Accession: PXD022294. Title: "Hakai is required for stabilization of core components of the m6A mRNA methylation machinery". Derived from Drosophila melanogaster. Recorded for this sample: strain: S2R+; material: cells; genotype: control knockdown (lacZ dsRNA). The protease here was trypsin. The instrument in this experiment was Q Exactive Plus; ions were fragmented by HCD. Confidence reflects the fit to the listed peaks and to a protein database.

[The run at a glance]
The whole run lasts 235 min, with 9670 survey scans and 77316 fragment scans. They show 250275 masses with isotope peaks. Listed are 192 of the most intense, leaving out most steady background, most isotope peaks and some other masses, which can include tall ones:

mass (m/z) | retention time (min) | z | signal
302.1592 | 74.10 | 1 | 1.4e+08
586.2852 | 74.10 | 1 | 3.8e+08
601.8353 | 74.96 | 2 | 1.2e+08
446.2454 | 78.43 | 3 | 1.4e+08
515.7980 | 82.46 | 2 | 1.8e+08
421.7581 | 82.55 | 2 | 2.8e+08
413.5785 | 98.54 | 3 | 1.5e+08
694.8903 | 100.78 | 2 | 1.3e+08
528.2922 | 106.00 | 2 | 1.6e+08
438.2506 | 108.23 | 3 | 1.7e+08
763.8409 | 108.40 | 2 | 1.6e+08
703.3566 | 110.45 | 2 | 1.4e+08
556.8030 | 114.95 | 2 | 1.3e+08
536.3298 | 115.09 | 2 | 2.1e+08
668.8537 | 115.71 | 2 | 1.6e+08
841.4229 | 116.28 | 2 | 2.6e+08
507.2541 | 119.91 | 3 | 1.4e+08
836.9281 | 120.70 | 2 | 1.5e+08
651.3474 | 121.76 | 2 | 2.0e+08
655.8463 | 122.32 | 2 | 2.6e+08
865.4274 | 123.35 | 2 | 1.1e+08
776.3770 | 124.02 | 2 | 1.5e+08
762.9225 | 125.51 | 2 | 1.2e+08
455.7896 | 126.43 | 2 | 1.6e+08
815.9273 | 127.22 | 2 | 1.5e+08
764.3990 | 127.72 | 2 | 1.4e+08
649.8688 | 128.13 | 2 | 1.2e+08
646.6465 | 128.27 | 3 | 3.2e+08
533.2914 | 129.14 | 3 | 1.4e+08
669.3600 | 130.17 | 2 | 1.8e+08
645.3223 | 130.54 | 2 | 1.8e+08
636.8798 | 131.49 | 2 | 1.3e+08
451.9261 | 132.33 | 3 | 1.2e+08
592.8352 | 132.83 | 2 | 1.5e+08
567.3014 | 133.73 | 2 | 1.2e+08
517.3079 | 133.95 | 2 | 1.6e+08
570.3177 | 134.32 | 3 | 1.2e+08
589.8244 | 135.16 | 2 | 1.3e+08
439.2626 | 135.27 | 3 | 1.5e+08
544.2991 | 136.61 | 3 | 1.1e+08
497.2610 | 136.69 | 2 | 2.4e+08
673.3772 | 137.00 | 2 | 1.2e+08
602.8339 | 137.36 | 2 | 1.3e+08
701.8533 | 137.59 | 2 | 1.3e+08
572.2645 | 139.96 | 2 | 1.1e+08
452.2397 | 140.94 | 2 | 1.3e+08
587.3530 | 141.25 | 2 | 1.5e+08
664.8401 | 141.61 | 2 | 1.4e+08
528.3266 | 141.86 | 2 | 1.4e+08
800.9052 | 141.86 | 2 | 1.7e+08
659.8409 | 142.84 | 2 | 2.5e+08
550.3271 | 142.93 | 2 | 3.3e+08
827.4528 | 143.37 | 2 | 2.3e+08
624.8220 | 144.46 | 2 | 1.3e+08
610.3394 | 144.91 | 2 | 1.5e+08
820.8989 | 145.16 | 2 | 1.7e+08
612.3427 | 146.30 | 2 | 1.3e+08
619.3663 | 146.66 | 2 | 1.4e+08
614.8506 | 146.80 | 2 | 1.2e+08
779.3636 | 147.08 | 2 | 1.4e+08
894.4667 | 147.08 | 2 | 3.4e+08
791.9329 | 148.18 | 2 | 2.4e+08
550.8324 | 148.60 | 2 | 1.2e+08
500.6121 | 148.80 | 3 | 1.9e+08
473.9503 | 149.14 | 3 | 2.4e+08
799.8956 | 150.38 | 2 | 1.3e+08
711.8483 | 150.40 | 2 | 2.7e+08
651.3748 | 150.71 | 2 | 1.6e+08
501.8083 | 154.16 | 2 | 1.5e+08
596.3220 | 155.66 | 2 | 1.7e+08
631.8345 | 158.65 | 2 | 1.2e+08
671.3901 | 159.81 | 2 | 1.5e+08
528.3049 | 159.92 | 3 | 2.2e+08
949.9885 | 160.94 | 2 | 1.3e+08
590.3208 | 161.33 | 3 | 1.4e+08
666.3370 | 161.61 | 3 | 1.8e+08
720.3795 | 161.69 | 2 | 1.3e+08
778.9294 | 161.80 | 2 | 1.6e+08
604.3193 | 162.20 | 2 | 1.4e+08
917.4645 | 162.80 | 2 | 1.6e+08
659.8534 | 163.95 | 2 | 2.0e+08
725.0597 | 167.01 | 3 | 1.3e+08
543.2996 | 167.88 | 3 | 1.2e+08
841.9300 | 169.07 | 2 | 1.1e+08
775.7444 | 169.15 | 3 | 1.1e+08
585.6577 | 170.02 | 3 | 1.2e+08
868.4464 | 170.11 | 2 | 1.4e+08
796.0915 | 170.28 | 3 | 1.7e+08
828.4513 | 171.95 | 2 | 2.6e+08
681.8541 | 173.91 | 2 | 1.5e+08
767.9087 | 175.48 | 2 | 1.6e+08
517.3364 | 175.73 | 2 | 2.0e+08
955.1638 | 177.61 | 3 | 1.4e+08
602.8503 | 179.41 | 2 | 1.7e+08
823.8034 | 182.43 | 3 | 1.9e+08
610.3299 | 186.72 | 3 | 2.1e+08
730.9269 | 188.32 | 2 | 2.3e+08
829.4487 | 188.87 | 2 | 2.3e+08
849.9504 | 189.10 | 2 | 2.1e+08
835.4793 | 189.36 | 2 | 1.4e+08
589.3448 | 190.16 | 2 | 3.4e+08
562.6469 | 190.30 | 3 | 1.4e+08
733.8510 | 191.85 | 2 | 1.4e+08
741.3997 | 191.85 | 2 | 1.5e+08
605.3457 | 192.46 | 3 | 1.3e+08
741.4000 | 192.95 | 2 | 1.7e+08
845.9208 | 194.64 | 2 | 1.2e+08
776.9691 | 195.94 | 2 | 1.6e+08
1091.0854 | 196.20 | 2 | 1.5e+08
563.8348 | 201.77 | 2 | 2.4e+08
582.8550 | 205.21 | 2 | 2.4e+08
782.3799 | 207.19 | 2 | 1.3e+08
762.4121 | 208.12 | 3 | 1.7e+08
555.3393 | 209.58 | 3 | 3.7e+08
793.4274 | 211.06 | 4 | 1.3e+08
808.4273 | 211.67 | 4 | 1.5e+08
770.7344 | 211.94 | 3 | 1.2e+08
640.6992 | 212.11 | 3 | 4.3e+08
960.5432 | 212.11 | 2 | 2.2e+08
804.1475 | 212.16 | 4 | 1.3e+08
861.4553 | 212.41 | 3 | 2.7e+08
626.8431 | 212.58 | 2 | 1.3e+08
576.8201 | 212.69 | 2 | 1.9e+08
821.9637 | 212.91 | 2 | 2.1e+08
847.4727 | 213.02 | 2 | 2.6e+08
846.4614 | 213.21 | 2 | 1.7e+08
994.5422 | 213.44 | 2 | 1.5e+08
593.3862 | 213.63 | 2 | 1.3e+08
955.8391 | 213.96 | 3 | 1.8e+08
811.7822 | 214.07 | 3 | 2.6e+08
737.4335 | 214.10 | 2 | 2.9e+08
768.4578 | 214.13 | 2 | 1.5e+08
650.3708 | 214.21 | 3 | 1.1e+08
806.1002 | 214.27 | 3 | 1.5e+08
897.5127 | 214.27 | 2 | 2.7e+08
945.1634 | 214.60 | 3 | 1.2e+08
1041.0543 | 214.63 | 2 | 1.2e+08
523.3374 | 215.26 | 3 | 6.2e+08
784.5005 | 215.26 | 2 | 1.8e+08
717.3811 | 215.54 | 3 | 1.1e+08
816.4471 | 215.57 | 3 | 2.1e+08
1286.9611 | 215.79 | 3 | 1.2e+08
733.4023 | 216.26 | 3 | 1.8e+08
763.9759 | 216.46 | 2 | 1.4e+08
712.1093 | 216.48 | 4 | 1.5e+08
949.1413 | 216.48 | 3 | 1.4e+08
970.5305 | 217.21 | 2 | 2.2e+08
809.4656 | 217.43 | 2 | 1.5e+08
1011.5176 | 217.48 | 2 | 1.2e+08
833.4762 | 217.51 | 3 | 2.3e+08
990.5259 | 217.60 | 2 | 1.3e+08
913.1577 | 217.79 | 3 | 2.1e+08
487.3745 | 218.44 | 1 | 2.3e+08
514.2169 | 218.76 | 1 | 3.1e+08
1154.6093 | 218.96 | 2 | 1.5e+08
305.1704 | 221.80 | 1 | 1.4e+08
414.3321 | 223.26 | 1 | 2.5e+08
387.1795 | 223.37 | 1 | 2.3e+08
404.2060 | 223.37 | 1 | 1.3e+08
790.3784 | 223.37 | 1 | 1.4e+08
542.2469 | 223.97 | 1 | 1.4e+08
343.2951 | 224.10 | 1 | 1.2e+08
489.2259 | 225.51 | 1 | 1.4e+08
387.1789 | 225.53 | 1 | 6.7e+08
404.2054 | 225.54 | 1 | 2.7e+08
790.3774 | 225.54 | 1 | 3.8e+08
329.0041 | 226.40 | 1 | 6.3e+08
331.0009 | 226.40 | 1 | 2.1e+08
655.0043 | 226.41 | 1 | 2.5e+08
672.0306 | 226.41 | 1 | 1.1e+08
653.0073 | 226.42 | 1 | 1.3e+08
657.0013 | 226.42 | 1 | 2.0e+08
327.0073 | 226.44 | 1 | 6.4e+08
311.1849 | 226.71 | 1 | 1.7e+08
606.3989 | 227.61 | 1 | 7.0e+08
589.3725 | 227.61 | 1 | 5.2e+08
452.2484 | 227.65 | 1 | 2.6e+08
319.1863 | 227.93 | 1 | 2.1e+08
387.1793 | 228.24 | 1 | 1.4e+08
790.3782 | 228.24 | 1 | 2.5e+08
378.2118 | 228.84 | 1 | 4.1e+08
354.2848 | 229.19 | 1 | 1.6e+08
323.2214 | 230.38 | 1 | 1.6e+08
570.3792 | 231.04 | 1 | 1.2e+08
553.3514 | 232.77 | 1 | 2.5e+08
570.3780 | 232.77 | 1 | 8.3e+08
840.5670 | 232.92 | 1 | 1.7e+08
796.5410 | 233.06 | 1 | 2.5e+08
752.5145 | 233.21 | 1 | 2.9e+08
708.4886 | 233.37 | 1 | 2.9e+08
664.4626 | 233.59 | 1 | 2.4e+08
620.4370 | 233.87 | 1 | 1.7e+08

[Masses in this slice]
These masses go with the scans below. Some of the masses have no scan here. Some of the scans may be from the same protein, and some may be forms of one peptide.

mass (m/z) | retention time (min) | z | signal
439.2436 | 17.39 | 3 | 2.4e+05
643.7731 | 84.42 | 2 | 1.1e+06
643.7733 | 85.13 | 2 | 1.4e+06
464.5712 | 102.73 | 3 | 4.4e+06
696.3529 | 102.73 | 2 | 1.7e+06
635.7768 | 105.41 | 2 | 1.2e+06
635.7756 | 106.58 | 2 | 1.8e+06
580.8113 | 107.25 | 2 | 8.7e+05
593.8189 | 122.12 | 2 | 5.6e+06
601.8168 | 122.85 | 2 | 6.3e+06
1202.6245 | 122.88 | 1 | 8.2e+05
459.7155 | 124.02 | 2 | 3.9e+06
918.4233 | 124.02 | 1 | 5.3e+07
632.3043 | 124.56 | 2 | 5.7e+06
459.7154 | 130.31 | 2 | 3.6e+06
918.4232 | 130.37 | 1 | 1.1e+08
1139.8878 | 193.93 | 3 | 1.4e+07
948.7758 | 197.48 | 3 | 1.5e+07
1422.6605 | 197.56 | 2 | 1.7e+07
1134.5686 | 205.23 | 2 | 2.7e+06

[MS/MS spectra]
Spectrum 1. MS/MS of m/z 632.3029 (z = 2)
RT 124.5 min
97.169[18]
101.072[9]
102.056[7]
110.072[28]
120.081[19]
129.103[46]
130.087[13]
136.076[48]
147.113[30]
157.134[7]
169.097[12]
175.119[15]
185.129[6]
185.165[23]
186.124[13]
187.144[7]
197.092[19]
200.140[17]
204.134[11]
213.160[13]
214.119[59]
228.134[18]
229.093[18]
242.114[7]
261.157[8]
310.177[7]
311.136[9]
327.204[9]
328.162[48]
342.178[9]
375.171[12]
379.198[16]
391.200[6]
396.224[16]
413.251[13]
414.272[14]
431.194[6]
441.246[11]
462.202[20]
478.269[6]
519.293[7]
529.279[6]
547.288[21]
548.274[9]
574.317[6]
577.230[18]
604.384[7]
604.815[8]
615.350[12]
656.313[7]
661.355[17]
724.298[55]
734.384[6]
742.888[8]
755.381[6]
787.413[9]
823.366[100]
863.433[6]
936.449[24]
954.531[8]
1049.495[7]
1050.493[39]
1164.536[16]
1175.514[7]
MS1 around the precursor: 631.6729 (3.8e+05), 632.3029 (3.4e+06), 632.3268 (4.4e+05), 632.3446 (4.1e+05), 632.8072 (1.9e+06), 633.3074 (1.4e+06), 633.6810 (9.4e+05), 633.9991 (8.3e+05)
Call: VNNIVFDSC[+125.0477]K
Est. probability: 0.99
Source protein: Adenylyl cyclase-associated protein (capt, Q9VPX6)
Explained peaks: {"823.366": "y6", "214.119": "b2", "724.298": "y5", "328.162": "b3", "129.103": "y1-H2O", "1050.493": "y8", "147.113": "y1", "936.449": "y7", "185.165": "internal IV-CO", "462.202": "y3", "120.081": "imm F", "197.092": "b2-NH3", "229.093": "internal NN", "577.230": "y4", "228.134": "internal NI", "200.140": "internal NI-CO", "1164.536": "y9", "186.124": "a2", "413.251": "a4", "213.160": "internal IV", "130.087": "y1-NH3", "375.171": "y2", "441.246": "b4", "342.178": "internal NNI", "327.204": "internal NIV", "311.136": "b3-NH3"}

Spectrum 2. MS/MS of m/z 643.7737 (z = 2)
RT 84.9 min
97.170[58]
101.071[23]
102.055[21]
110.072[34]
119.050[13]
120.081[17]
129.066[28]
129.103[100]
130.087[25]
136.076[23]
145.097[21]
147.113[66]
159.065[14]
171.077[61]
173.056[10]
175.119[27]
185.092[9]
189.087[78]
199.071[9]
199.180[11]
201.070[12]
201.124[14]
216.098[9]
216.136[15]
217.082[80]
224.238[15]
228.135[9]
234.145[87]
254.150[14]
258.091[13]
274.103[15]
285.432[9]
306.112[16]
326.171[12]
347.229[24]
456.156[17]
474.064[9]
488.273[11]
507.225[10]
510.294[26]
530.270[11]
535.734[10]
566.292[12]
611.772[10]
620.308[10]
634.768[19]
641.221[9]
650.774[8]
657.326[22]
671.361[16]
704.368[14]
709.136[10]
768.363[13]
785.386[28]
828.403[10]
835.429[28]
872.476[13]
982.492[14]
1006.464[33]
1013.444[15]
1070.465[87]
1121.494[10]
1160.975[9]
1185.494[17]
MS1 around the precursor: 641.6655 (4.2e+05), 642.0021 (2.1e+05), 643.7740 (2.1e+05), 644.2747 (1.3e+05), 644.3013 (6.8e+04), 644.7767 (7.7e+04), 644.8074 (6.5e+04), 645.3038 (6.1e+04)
Call: TDGC[+125.0477]QM[+15.9949]YLSK
Est. probability: 0.99
Source protein: Adenylyl cyclase-associated protein (capt, Q9VPX6)
Explained peaks: {"129.103": "y1-H2O", "234.145": "y2", "1070.465": "y8", "217.082": "b2", "189.087": "a2", "147.113": "y1", "1006.464": "y8-CH4SO", "785.386": "y6", "510.294": "y4", "130.087": "y1-NH3", "347.229": "y3", "136.076": "imm Y", "101.071": "imm Q", "657.326": "y5", "634.768": "precursor-H2O^2", "1185.494": "y9", "274.103": "b3", "216.136": "y2-H2O", "1013.444": "y7", "201.124": "internal LS", "768.363": "y6-NH3", "535.734": "y8^2", "611.772": "precursor-CH4SO^2", "1121.494": "y9-CH4SO", "173.056": "internal DG", "507.225": "y7^2", "199.071": "b2-H2O"}

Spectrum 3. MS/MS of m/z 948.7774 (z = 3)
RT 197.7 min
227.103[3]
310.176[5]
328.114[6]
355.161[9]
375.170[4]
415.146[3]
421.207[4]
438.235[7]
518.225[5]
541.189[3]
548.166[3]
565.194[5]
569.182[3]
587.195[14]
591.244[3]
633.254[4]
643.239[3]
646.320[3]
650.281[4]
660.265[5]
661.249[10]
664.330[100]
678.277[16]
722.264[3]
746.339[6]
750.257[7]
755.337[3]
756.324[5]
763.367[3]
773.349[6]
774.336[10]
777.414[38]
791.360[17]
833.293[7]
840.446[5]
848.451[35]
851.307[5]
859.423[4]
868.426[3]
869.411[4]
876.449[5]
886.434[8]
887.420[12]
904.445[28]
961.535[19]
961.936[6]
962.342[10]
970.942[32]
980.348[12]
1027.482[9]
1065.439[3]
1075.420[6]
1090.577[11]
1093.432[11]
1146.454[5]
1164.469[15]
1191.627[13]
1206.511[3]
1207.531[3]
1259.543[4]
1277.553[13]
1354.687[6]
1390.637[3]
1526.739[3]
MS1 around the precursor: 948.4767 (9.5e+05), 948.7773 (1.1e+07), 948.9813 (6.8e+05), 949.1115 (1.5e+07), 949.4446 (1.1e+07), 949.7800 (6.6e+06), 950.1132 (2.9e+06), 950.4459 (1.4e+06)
Call: SSEM[+15.9949]NILLPDDSGDYTELALPEQYK
Est. probability: 0.99
Source protein: Adenylyl cyclase-associated protein (capt, Q9VPX6)
Explained peaks: {"664.330": "y5", "777.414": "y6", "848.451": "y7", "970.942": "y17^2", "904.445": "b8", "961.535": "y8", "791.360": "b7", "678.277": "b6", "587.195": "internal PDDSGD", "1191.627": "y10", "887.420": "b8-NH3", "1090.577": "y9", "774.336": "b7-NH3", "661.249": "b6-NH3", "355.161": "internal PEQ", "1027.482": "y18^2", "886.434": "b8-H2O", "438.235": "y3", "961.936": "y17-H2O^2", "773.349": "b7-H2O", "1354.687": "y11", "328.114": "internal PDD", "876.449": "a8", "518.225": "internal PEQY", "660.265": "b6-H2O", "310.176": "y2", "840.446": "b8-CH4SO", "565.194": "b5", "375.170": "internal M[+15.9949]NI", "650.281": "a6", "421.207": "y3-NH3", "1526.739": "y13", "763.367": "a7", "646.320": "y5-H2O", "548.166": "b5-NH3", "227.103": "internal PE", "415.146": "internal PDDS"}

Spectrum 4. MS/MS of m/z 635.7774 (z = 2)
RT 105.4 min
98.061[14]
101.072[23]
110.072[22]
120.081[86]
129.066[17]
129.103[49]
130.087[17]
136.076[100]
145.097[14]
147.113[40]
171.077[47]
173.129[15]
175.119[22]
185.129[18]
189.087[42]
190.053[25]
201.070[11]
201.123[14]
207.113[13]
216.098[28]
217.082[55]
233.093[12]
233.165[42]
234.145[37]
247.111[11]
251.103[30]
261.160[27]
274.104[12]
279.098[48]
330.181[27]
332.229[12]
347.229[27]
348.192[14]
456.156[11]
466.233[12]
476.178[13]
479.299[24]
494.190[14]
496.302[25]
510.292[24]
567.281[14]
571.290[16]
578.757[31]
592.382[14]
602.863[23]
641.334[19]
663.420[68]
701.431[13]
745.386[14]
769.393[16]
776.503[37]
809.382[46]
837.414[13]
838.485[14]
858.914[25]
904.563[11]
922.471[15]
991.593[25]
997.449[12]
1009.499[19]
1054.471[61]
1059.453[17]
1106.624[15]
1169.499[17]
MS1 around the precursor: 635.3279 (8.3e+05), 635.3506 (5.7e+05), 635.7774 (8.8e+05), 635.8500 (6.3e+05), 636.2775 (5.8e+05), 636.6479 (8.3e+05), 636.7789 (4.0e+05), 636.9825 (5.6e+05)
Against scan 2, this peptide measures about 15.99 Da lighter. Recurring here: that scan's b2, b3, y1, y2, y3 and y4. Moved by the same mass: scan 2's y5 to 641.334, y6 to 769.393, y7 to 997.449, y8 to 1054.471, y9 to 1169.499.
Call: TDGC[+125.0477]QMYLSK
Est. probability: 0.99
Source protein: Adenylyl cyclase-associated protein (capt, Q9VPX6)
Explained peaks: {"136.076": "imm Y", "1054.471": "y8", "217.082": "b2", "129.103": "y1-H2O", "189.087": "a2", "147.113": "y1", "234.145": "y2", "347.229": "y3", "510.292": "y4", "101.072": "imm Q", "641.334": "y5", "1169.499": "y9", "130.087": "y1-NH3", "769.393": "y6", "997.449": "y7", "274.104": "b3"}
Probably mixed in: YDSQIAIFGKK (2+), giving b2 279.098, y3 332.229, y4 479.299, b4 494.190, y5 592.382, y6 663.420, y7 776.503, y8 904.563, y9 991.593, y10 1106.624

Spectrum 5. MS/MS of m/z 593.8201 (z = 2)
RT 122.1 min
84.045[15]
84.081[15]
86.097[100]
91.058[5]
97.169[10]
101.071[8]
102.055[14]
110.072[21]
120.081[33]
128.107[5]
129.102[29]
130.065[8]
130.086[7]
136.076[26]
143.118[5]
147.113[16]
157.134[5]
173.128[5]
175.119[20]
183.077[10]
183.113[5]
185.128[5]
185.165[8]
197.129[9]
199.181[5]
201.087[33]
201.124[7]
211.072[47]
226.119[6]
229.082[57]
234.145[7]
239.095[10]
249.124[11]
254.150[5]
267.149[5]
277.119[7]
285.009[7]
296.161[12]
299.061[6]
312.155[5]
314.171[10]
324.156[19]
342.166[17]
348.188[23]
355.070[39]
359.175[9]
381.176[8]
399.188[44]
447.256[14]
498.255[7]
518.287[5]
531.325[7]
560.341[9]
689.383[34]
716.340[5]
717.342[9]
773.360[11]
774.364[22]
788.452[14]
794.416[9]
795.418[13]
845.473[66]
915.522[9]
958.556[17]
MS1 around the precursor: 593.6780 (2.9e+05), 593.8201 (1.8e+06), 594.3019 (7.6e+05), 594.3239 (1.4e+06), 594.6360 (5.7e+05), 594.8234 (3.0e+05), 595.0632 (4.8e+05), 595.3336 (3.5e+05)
Call: [+26.0157]-DSLGVEIVNSK
Est. probability: 0.85
Source protein: Adenylyl cyclase-associated protein (capt, Q9VPX6)
Explained peaks: {"86.097": "imm L/I", "845.473": "y8", "229.082": "b2", "211.072": "b2-H2O", "399.188": "b4", "689.383": "y6", "201.087": "a2", "129.102": "y1-H2O", "348.188": "y3", "324.156": "b3-H2O", "958.556": "y9", "342.166": "b3", "147.113": "y1", "84.045": "imm E-H2O", "84.081": "imm K-NH3", "788.452": "y7", "102.055": "imm E", "447.256": "y4", "314.171": "a3", "560.341": "y5", "381.176": "b4-H2O", "130.086": "y1-NH3", "234.145": "y2", "201.124": "internal SL", "498.255": "b5", "183.113": "internal SL-H2O", "173.128": "internal SL-CO"}

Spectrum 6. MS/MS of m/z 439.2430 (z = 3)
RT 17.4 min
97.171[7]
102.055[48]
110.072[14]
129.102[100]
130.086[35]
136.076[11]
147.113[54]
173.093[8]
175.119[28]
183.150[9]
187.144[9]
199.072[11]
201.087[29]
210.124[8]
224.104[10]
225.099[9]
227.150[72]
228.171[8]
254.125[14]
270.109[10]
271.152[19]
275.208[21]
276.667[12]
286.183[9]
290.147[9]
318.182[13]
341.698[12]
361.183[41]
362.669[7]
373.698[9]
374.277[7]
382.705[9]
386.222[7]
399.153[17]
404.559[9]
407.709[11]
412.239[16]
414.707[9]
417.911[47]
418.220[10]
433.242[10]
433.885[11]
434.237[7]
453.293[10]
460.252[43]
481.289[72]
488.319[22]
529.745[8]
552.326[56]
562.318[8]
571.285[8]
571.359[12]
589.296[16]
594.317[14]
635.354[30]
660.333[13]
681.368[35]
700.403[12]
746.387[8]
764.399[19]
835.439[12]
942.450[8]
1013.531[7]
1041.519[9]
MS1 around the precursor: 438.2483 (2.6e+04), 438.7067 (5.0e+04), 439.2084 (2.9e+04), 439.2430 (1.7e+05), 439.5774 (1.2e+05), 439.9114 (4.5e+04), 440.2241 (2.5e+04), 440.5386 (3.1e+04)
Call: unassigned

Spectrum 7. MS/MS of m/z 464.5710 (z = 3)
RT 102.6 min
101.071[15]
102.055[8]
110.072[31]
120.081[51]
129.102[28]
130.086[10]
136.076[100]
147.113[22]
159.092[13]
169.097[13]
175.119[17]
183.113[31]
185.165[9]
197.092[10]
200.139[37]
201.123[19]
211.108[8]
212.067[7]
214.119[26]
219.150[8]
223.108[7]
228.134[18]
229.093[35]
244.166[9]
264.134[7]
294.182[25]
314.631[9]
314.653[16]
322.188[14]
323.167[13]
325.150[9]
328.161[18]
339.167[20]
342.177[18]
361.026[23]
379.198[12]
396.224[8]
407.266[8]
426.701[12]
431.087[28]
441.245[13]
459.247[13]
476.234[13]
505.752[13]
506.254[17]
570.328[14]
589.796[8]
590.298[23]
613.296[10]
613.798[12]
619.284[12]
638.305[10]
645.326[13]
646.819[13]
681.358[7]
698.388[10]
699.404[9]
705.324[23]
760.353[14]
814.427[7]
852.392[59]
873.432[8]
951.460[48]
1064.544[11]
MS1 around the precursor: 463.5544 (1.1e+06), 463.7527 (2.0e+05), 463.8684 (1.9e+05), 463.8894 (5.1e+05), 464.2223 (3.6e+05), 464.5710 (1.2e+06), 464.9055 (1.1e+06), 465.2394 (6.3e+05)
Relative to scan 1, this peptide measures about 128.10 Da heavier. Recurring here: that scan's b2, b3, b4 and y1. Shifted by that mass: scan 1's y3 to 590.298 (y4 here), y4 to 705.324 (y5 here), y5 to 852.392 (y6 here), y6 to 951.460 (y7 here), y7 to 1064.544 (y8 here).
Call: VNNIVFDSC[+125.0477]KK
Est. probability: 0.99
Source protein: Adenylyl cyclase-associated protein (capt, Q9VPX6)
Explained peaks: {"852.392": "y6", "120.081": "imm F", "951.460": "y7", "129.102": "y1-H2O", "214.119": "b2", "590.298": "y4", "705.324": "y5", "147.113": "y1", "342.177": "internal NNI", "328.161": "b3", "646.819": "y10^2", "441.245": "b4", "476.234": "y7^2", "426.701": "y6^2", "1064.544": "y8", "130.086": "y1-NH3", "197.092": "b2-NH3", "638.305": "y10-NH3^2", "589.796": "y9^2"}
Probably mixed in: YSQHLDWHFR (3+), giving y1 175.119, y2 322.188, y3 459.247, y4 645.326, y5 760.353, y6 873.432

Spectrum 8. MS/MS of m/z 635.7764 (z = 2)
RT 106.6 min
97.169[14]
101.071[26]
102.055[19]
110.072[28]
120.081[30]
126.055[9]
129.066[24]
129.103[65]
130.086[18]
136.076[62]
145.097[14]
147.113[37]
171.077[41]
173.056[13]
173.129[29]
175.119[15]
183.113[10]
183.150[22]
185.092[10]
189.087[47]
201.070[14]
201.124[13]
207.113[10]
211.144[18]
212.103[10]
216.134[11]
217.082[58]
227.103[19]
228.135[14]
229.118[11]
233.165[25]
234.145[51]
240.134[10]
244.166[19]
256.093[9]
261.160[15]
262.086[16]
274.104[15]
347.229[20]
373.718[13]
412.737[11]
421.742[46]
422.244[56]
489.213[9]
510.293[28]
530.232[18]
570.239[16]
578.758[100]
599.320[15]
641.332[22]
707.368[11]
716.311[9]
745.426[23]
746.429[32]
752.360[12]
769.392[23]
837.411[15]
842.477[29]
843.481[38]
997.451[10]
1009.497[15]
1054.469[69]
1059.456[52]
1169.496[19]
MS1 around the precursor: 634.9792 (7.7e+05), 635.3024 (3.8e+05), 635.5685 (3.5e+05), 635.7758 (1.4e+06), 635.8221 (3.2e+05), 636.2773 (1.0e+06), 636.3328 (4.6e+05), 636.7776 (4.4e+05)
Same precursor as scan 4. Shared peaks include scan 4's y2, y3, y4, y5, y6, y7, y8 and y9.
Call: TDGC[+125.0477]QMYLSK
Est. probability: 0.99
Source protein: Adenylyl cyclase-associated protein (capt, Q9VPX6)
Explained peaks: {"1054.469": "y8", "129.103": "y1-H2O", "136.076": "imm Y", "217.082": "b2", "234.145": "y2", "189.087": "a2", "147.113": "y1", "510.293": "y4", "101.071": "imm Q", "769.392": "y6", "641.332": "y5", "347.229": "y3", "1169.496": "y9", "130.086": "y1-NH3", "274.104": "b3", "752.360": "y6-NH3", "216.134": "y2-H2O", "997.451": "y7", "256.093": "b3-H2O"}

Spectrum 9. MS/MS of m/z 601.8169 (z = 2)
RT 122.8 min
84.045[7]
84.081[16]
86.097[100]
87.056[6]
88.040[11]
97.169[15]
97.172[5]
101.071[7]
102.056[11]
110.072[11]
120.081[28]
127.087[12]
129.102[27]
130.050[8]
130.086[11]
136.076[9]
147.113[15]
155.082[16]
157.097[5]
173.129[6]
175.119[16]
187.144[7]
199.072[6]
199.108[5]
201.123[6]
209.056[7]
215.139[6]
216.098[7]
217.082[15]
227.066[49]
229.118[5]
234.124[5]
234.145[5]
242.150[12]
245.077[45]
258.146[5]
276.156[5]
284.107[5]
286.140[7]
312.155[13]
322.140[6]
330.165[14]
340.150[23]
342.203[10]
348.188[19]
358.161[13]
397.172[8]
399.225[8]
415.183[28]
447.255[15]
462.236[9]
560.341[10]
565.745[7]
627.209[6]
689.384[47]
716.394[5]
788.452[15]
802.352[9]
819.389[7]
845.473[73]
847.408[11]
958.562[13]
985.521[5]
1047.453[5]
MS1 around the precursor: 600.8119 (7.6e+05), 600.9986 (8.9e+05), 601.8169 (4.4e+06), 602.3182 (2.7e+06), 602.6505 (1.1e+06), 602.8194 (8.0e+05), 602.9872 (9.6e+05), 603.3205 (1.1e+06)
Relative to scan 5, the neutral mass is about 15.99 Da heavier. Shared peaks include scan 5's y2, y3, y4, y5, y6, y7, y8 and y9. Moved by the same mass: scan 5's b2 to 245.077, b3 to 358.161, b4 to 415.183.
Call: [+42.0106]-DSLGVEIVNSK
Est. probability: 0.85
Source protein: Adenylyl cyclase-associated protein (capt, Q9VPX6)
Explained peaks: {"86.097": "imm L/I", "845.473": "y8", "227.066": "b2-H2O", "689.384": "y6", "245.077": "b2", "415.183": "b4", "129.102": "y1-H2O", "340.150": "b3-H2O", "348.188": "y3", "84.081": "imm K-NH3", "447.255": "y4", "147.113": "y1", "788.452": "y7", "217.082": "a2", "330.165": "a3", "358.161": "b3", "958.562": "y9", "88.040": "imm D", "130.086": "y1-NH3", "102.056": "imm E", "560.341": "y5", "342.203": "internal VEI", "130.050": "a1", "397.172": "b4-H2O", "399.225": "internal LGVE", "84.045": "imm E-H2O", "286.140": "internal GVE", "173.129": "internal SL-CO", "201.123": "internal SL", "87.056": "imm N", "157.097": "internal GV", "258.146": "internal SLG", "229.118": "internal VE", "234.145": "y2"}

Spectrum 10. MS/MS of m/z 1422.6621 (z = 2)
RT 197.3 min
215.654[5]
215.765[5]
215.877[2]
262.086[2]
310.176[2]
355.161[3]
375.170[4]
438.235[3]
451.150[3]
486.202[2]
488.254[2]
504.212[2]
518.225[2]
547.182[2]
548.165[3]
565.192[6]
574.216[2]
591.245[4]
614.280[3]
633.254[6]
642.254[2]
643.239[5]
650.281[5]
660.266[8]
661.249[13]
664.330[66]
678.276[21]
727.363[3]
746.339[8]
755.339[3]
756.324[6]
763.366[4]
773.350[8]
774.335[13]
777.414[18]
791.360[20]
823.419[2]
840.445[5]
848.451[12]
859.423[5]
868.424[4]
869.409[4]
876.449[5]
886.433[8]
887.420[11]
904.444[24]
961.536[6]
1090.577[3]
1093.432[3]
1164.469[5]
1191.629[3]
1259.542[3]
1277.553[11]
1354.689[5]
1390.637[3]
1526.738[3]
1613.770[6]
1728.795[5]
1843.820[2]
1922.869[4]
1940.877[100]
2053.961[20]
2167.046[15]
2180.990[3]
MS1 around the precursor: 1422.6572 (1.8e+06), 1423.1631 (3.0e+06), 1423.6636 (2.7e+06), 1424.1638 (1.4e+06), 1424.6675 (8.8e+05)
The same neutral mass as scan 3, at another charge and at about the same time. Shared peaks include that scan's y5, y6, y7, y8, y9, y10, y11 and y13.
Call: SSEM[+15.9949]NILLPDDSGDYTELALPEQYK
Est. probability: 0.99
Source protein: Adenylyl cyclase-associated protein (capt, Q9VPX6)
Explained peaks: {"1940.877": "y17", "664.330": "y5", "904.444": "b8", "678.276": "b6", "2053.961": "y18", "791.360": "b7", "777.414": "y6", "2167.046": "y19", "661.249": "b6-NH3", "774.335": "b7-NH3", "848.451": "y7", "887.420": "b8-NH3", "660.266": "b6-H2O", "773.350": "b7-H2O", "886.433": "b8-H2O", "565.192": "b5", "1613.770": "y14", "961.536": "y8", "1354.689": "y11", "840.445": "b8-CH4SO", "650.281": "a6", "1728.795": "y15", "876.449": "a8", "1922.869": "y17-H2O", "375.170": "internal M[+15.9949]NI", "763.366": "a7", "548.165": "b5-NH3", "727.363": "b7-CH4SO", "1090.577": "y9", "1191.629": "y10", "355.161": "internal PEQ", "1526.738": "y13", "451.150": "b4", "438.235": "y3", "614.280": "b6-CH4SO", "2180.990": "b20", "1843.820": "y16", "488.254": "internal M[+15.9949]NIL", "262.086": "internal M[+15.9949]N", "518.225": "internal PEQY", "547.182": "b5-H2O", "504.212": "internal EM[+15.9949]NI", "310.176": "y2"}

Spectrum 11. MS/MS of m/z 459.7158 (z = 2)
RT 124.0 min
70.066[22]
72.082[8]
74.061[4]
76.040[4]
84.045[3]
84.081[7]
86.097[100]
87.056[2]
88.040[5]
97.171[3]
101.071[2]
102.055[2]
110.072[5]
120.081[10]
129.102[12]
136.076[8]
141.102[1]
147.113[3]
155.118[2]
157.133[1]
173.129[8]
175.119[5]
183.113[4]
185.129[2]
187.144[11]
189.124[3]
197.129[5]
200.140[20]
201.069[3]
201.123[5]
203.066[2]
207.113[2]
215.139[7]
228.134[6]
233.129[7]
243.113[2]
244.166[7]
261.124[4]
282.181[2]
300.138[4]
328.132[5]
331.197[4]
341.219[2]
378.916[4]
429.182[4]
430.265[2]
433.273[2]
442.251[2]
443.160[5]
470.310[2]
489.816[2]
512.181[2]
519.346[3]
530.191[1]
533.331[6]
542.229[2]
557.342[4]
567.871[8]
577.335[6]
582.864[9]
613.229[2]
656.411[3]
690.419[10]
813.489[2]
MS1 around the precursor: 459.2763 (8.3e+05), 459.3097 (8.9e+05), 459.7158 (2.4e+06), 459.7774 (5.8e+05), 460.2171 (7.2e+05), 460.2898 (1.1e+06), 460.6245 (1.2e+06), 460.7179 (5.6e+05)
Call: TVC[+125.0477]VDSLG
Est. probability: 0.95
Source protein: Adenylyl cyclase-associated protein (capt, Q9VPX6)
Explained peaks: {"86.097": "imm L/I", "173.129": "a2", "72.082": "imm V", "201.123": "b2", "88.040": "imm D", "443.160": "internal C[+125.0477]VD", "76.040": "y1", "183.113": "b2-H2O", "429.182": "b3", "74.061": "a1", "189.124": "y2", "542.229": "internal VC[+125.0477]VD", "530.191": "internal C[+125.0477]VDS"}

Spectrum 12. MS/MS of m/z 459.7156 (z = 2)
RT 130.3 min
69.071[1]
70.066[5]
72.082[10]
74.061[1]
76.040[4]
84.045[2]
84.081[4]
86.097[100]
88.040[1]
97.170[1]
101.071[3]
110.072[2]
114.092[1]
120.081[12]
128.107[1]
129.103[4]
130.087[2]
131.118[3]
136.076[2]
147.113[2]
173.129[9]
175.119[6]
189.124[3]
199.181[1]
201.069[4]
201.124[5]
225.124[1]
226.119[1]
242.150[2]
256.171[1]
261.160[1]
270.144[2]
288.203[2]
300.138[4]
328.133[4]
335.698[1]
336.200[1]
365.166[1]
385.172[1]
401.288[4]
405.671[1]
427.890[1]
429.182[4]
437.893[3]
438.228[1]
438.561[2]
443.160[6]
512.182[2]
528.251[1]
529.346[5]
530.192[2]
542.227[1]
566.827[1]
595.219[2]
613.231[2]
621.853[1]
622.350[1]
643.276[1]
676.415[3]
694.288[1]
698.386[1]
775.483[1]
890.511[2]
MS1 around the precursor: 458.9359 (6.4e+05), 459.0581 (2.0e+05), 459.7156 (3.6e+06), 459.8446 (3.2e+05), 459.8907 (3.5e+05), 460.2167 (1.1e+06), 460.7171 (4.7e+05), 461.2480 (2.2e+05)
The same precursor as scan 11, but 6 min later. The peaks in common include that scan's b2, b3, y1 and y2.
Call: TVC[+125.0477]VDSLG
Est. probability: 0.99
Source protein: Adenylyl cyclase-associated protein (capt, Q9VPX6)
Explained peaks: {"86.097": "imm L/I", "72.082": "imm V", "173.129": "a2", "443.160": "internal C[+125.0477]VD", "201.124": "b2", "429.182": "b3", "76.040": "y1", "328.133": "internal VC[+125.0477]", "300.138": "internal VC[+125.0477]-CO", "189.124": "y2", "530.192": "internal C[+125.0477]VDS", "643.276": "b5", "74.061": "a1", "88.040": "imm D", "528.251": "b4", "542.227": "internal VC[+125.0477]VD"}

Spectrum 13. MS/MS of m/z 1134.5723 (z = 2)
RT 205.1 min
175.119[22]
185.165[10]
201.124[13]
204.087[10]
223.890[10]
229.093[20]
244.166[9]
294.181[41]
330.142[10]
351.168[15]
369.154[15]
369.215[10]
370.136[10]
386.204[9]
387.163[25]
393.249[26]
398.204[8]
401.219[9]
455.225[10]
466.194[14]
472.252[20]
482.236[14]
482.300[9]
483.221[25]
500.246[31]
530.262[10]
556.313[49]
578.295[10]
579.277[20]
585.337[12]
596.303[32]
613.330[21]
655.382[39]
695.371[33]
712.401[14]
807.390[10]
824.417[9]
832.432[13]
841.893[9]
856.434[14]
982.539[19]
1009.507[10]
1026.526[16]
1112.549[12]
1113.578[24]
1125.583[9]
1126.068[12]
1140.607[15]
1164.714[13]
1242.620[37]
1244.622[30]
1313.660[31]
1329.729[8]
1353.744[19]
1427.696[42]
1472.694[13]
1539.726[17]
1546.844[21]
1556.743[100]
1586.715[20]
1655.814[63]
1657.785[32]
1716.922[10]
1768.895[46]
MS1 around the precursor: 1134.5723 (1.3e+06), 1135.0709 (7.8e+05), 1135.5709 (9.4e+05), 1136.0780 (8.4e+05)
Call: NNTGLLVENAEMNNVVYVFK
Est. probability: 0.99
Source protein: Adenylyl cyclase-associated protein (capt, Q9VPX6)
Explained peaks: {"1556.743": "y13", "1655.814": "y14", "556.313": "y4", "1768.895": "y15", "1427.696": "y12", "294.181": "y2", "655.382": "y5", "1242.620": "y10", "695.371": "b7-NH3", "596.303": "b6-NH3", "500.246": "b5", "1313.660": "y11", "393.249": "y3", "483.221": "b5-NH3", "387.163": "b4", "1113.578": "y9", "613.330": "b6", "472.252": "a5", "229.093": "b2", "982.539": "y8", "1539.726": "y13-NH3", "1026.526": "b10", "369.154": "b4-H2O", "712.401": "b7", "482.236": "b5-H2O", "585.337": "a6", "1126.068": "precursor-NH3^2", "370.136": "b4-NH3", "1009.507": "b10-NH3", "330.142": "b3", "386.204": "internal NTGL", "824.417": "b8-NH3"}

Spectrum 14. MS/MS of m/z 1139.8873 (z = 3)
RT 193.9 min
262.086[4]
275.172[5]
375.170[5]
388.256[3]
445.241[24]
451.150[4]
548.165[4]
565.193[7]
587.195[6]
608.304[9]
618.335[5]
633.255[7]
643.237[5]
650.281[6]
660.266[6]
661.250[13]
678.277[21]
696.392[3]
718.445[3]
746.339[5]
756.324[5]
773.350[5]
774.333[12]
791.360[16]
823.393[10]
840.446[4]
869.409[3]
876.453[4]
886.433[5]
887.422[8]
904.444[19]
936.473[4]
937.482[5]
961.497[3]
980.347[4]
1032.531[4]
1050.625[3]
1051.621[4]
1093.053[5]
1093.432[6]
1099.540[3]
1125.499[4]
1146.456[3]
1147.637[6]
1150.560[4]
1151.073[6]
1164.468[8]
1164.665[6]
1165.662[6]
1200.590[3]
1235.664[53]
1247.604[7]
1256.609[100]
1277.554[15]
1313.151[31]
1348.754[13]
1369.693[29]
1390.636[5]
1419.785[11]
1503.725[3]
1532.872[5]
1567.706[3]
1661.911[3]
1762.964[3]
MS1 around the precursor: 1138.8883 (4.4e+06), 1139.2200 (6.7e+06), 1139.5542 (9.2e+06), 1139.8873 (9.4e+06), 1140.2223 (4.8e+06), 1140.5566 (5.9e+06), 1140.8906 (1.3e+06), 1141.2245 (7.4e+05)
Call: SSEM[+15.9949]NILLPDDSGDYTELALPEQYKTTIAGK with an M+2 precursor
Est. probability: 0.99
Source protein: Adenylyl cyclase-associated protein (capt, Q9VPX6)
Explained peaks: {"1256.609": "y23^2", "1235.664": "y11", "1313.151": "y24^2", "1369.693": "y25^2", "678.277": "b6", "904.444": "b8", "791.360": "b7", "661.250": "b6-NH3", "1348.754": "y12", "774.333": "b7-NH3", "1419.785": "y13", "887.422": "b8-NH3", "565.193": "b5", "1247.604": "y23-H2O^2", "587.195": "internal PDDSGD", "660.266": "b6-H2O", "650.281": "a6", "275.172": "y3", "773.350": "b7-H2O", "375.170": "internal M[+15.9949]NI", "1093.053": "y20^2", "1532.872": "y14", "886.433": "b8-H2O", "618.335": "y11^2", "451.150": "b4", "548.165": "b5-NH3", "262.086": "internal M[+15.9949]N", "1150.560": "y21^2", "876.453": "a8", "840.446": "b8-CH4SO", "718.445": "y7", "1661.911": "y15", "388.256": "y4", "1762.964": "y16"}

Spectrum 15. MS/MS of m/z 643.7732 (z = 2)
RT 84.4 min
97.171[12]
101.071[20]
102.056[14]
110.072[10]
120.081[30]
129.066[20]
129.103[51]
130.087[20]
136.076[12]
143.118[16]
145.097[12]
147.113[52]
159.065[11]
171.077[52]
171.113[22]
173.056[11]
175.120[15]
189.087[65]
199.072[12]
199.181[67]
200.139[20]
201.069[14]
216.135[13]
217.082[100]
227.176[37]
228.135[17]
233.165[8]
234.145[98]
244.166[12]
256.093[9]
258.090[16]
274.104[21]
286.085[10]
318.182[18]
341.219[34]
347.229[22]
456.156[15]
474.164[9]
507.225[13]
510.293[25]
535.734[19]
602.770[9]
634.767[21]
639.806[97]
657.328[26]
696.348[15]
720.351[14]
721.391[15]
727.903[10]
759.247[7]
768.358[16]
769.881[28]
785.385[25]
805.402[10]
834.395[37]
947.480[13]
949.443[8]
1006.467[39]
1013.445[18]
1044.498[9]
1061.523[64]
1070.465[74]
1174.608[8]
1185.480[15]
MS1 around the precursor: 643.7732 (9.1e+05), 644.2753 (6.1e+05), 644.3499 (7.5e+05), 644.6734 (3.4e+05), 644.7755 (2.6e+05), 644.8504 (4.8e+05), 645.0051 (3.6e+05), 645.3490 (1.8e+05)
The same precursor as scan 2. The peaks in common include scan 2's y3, y4, y5, y6, y7, y7^2, y8 and y8^2.
Call: TDGC[+125.0477]QM[+15.9949]YLSK
Est. probability: 0.99
Source protein: Adenylyl cyclase-associated protein (capt, Q9VPX6)
Explained peaks: {"217.082": "b2", "234.145": "y2", "1070.465": "y8", "189.087": "a2", "147.113": "y1", "129.103": "y1-H2O", "1006.467": "y8-CH4SO", "657.328": "y5", "785.385": "y6", "510.293": "y4", "347.229": "y3", "274.104": "b3", "634.767": "precursor-H2O^2", "101.071": "imm Q", "130.087": "y1-NH3", "535.734": "y8^2", "1013.445": "y7", "258.090": "internal GC[+125.0477]-CO", "768.358": "y6-NH3", "721.391": "y6-CH4SO", "216.135": "y2-H2O", "507.225": "y7^2", "136.076": "imm Y", "199.072": "b2-H2O", "173.056": "internal DG", "286.085": "internal GC[+125.0477]", "256.093": "b3-H2O", "949.443": "y7-CH4SO", "759.247": "b6-H2O"}
Probably mixed in: IININTNSGVDK (2+), giving b2 227.176, b3 341.219, y7 720.351, y8 834.395, y9 947.480, y10 1061.523, y11 1174.608

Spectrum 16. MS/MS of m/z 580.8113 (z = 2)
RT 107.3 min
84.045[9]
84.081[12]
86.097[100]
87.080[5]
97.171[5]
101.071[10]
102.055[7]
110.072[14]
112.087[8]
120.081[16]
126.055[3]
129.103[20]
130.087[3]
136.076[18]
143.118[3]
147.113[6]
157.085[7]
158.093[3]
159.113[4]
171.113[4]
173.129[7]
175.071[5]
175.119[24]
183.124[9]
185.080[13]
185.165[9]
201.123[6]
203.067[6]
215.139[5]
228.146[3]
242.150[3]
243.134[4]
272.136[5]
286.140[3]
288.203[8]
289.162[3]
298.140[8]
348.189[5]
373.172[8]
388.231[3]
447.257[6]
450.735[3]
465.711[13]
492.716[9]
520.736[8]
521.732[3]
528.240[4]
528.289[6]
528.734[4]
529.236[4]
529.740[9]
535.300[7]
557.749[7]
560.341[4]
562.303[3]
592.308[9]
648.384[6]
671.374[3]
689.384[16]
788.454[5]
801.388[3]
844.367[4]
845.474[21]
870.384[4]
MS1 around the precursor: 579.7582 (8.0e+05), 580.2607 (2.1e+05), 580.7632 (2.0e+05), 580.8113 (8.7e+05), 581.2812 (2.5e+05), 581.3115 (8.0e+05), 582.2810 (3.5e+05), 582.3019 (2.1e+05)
Against scan 5, the neutral mass is about 26.02 Da lighter. Recurring here: scan 5's y1, y3, y4, y5, y6, y7 and y8. Moved by the same mass: that scan's b2 to 203.067, b4 to 373.172.
Call: DSLGVEIVNSK
Est. probability: 0.99
Source protein: Adenylyl cyclase-associated protein (capt, Q9VPX6)
Explained peaks: {"86.097": "imm L/I", "845.474": "y8", "129.103": "y1-H2O", "689.384": "y6", "84.081": "imm K-NH3", "84.045": "imm E-H2O", "298.140": "b3-H2O", "373.172": "b4", "102.055": "imm E", "147.113": "y1", "447.257": "y4", "203.067": "b2", "788.454": "y7", "348.189": "y3", "175.071": "a2", "560.341": "y5", "130.087": "y1-NH3", "671.374": "y6-H2O", "286.140": "internal GVE"}

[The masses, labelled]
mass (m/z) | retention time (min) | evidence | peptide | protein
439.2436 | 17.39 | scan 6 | unassigned | -
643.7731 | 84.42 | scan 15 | TDGC[+125.0477]QM[+15.9949]YLSK | capt
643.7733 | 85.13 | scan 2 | TDGC[+125.0477]QM[+15.9949]YLSK | capt
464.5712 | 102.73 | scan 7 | VNNIVFDSC[+125.0477]KK | capt
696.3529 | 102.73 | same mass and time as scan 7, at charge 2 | VNNIVFDSC[+125.0477]KK | capt
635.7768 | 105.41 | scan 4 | TDGC[+125.0477]QMYLSK | capt
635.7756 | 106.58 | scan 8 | TDGC[+125.0477]QMYLSK | capt
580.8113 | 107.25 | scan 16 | DSLGVEIVNSK | capt
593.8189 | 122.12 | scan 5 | [+26.0157]-DSLGVEIVNSK | capt
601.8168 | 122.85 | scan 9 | [+42.0106]-DSLGVEIVNSK | capt
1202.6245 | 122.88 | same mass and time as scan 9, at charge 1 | [+42.0106]-DSLGVEIVNSK | capt
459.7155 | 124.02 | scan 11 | TVC[+125.0477]VDSLG | capt
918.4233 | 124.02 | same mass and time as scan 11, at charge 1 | TVC[+125.0477]VDSLG | capt
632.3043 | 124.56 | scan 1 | VNNIVFDSC[+125.0477]K | capt
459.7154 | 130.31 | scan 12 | TVC[+125.0477]VDSLG | capt
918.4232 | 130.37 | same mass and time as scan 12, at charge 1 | TVC[+125.0477]VDSLG | capt
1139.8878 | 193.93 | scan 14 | SSEM[+15.9949]NILLPDDSGDYTELALPEQYKTTIAGK with an M+2 precursor | capt
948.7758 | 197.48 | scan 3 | SSEM[+15.9949]NILLPDDSGDYTELALPEQYK | capt
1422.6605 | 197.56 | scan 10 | SSEM[+15.9949]NILLPDDSGDYTELALPEQYK | capt
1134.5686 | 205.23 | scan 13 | NNTGLLVENAEMNNVVYVFK | capt

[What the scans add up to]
- Scans 1, 2, 3, 4, 5, 7, 8, 9, 10, 11, 12, 13, 14, 15 and 16: 8 peptides of Adenylyl cyclase-associated protein (capt, Q9VPX6). These scans cover residues 644-663, 675-685, 721-772 and 776-783 of its 783 residues.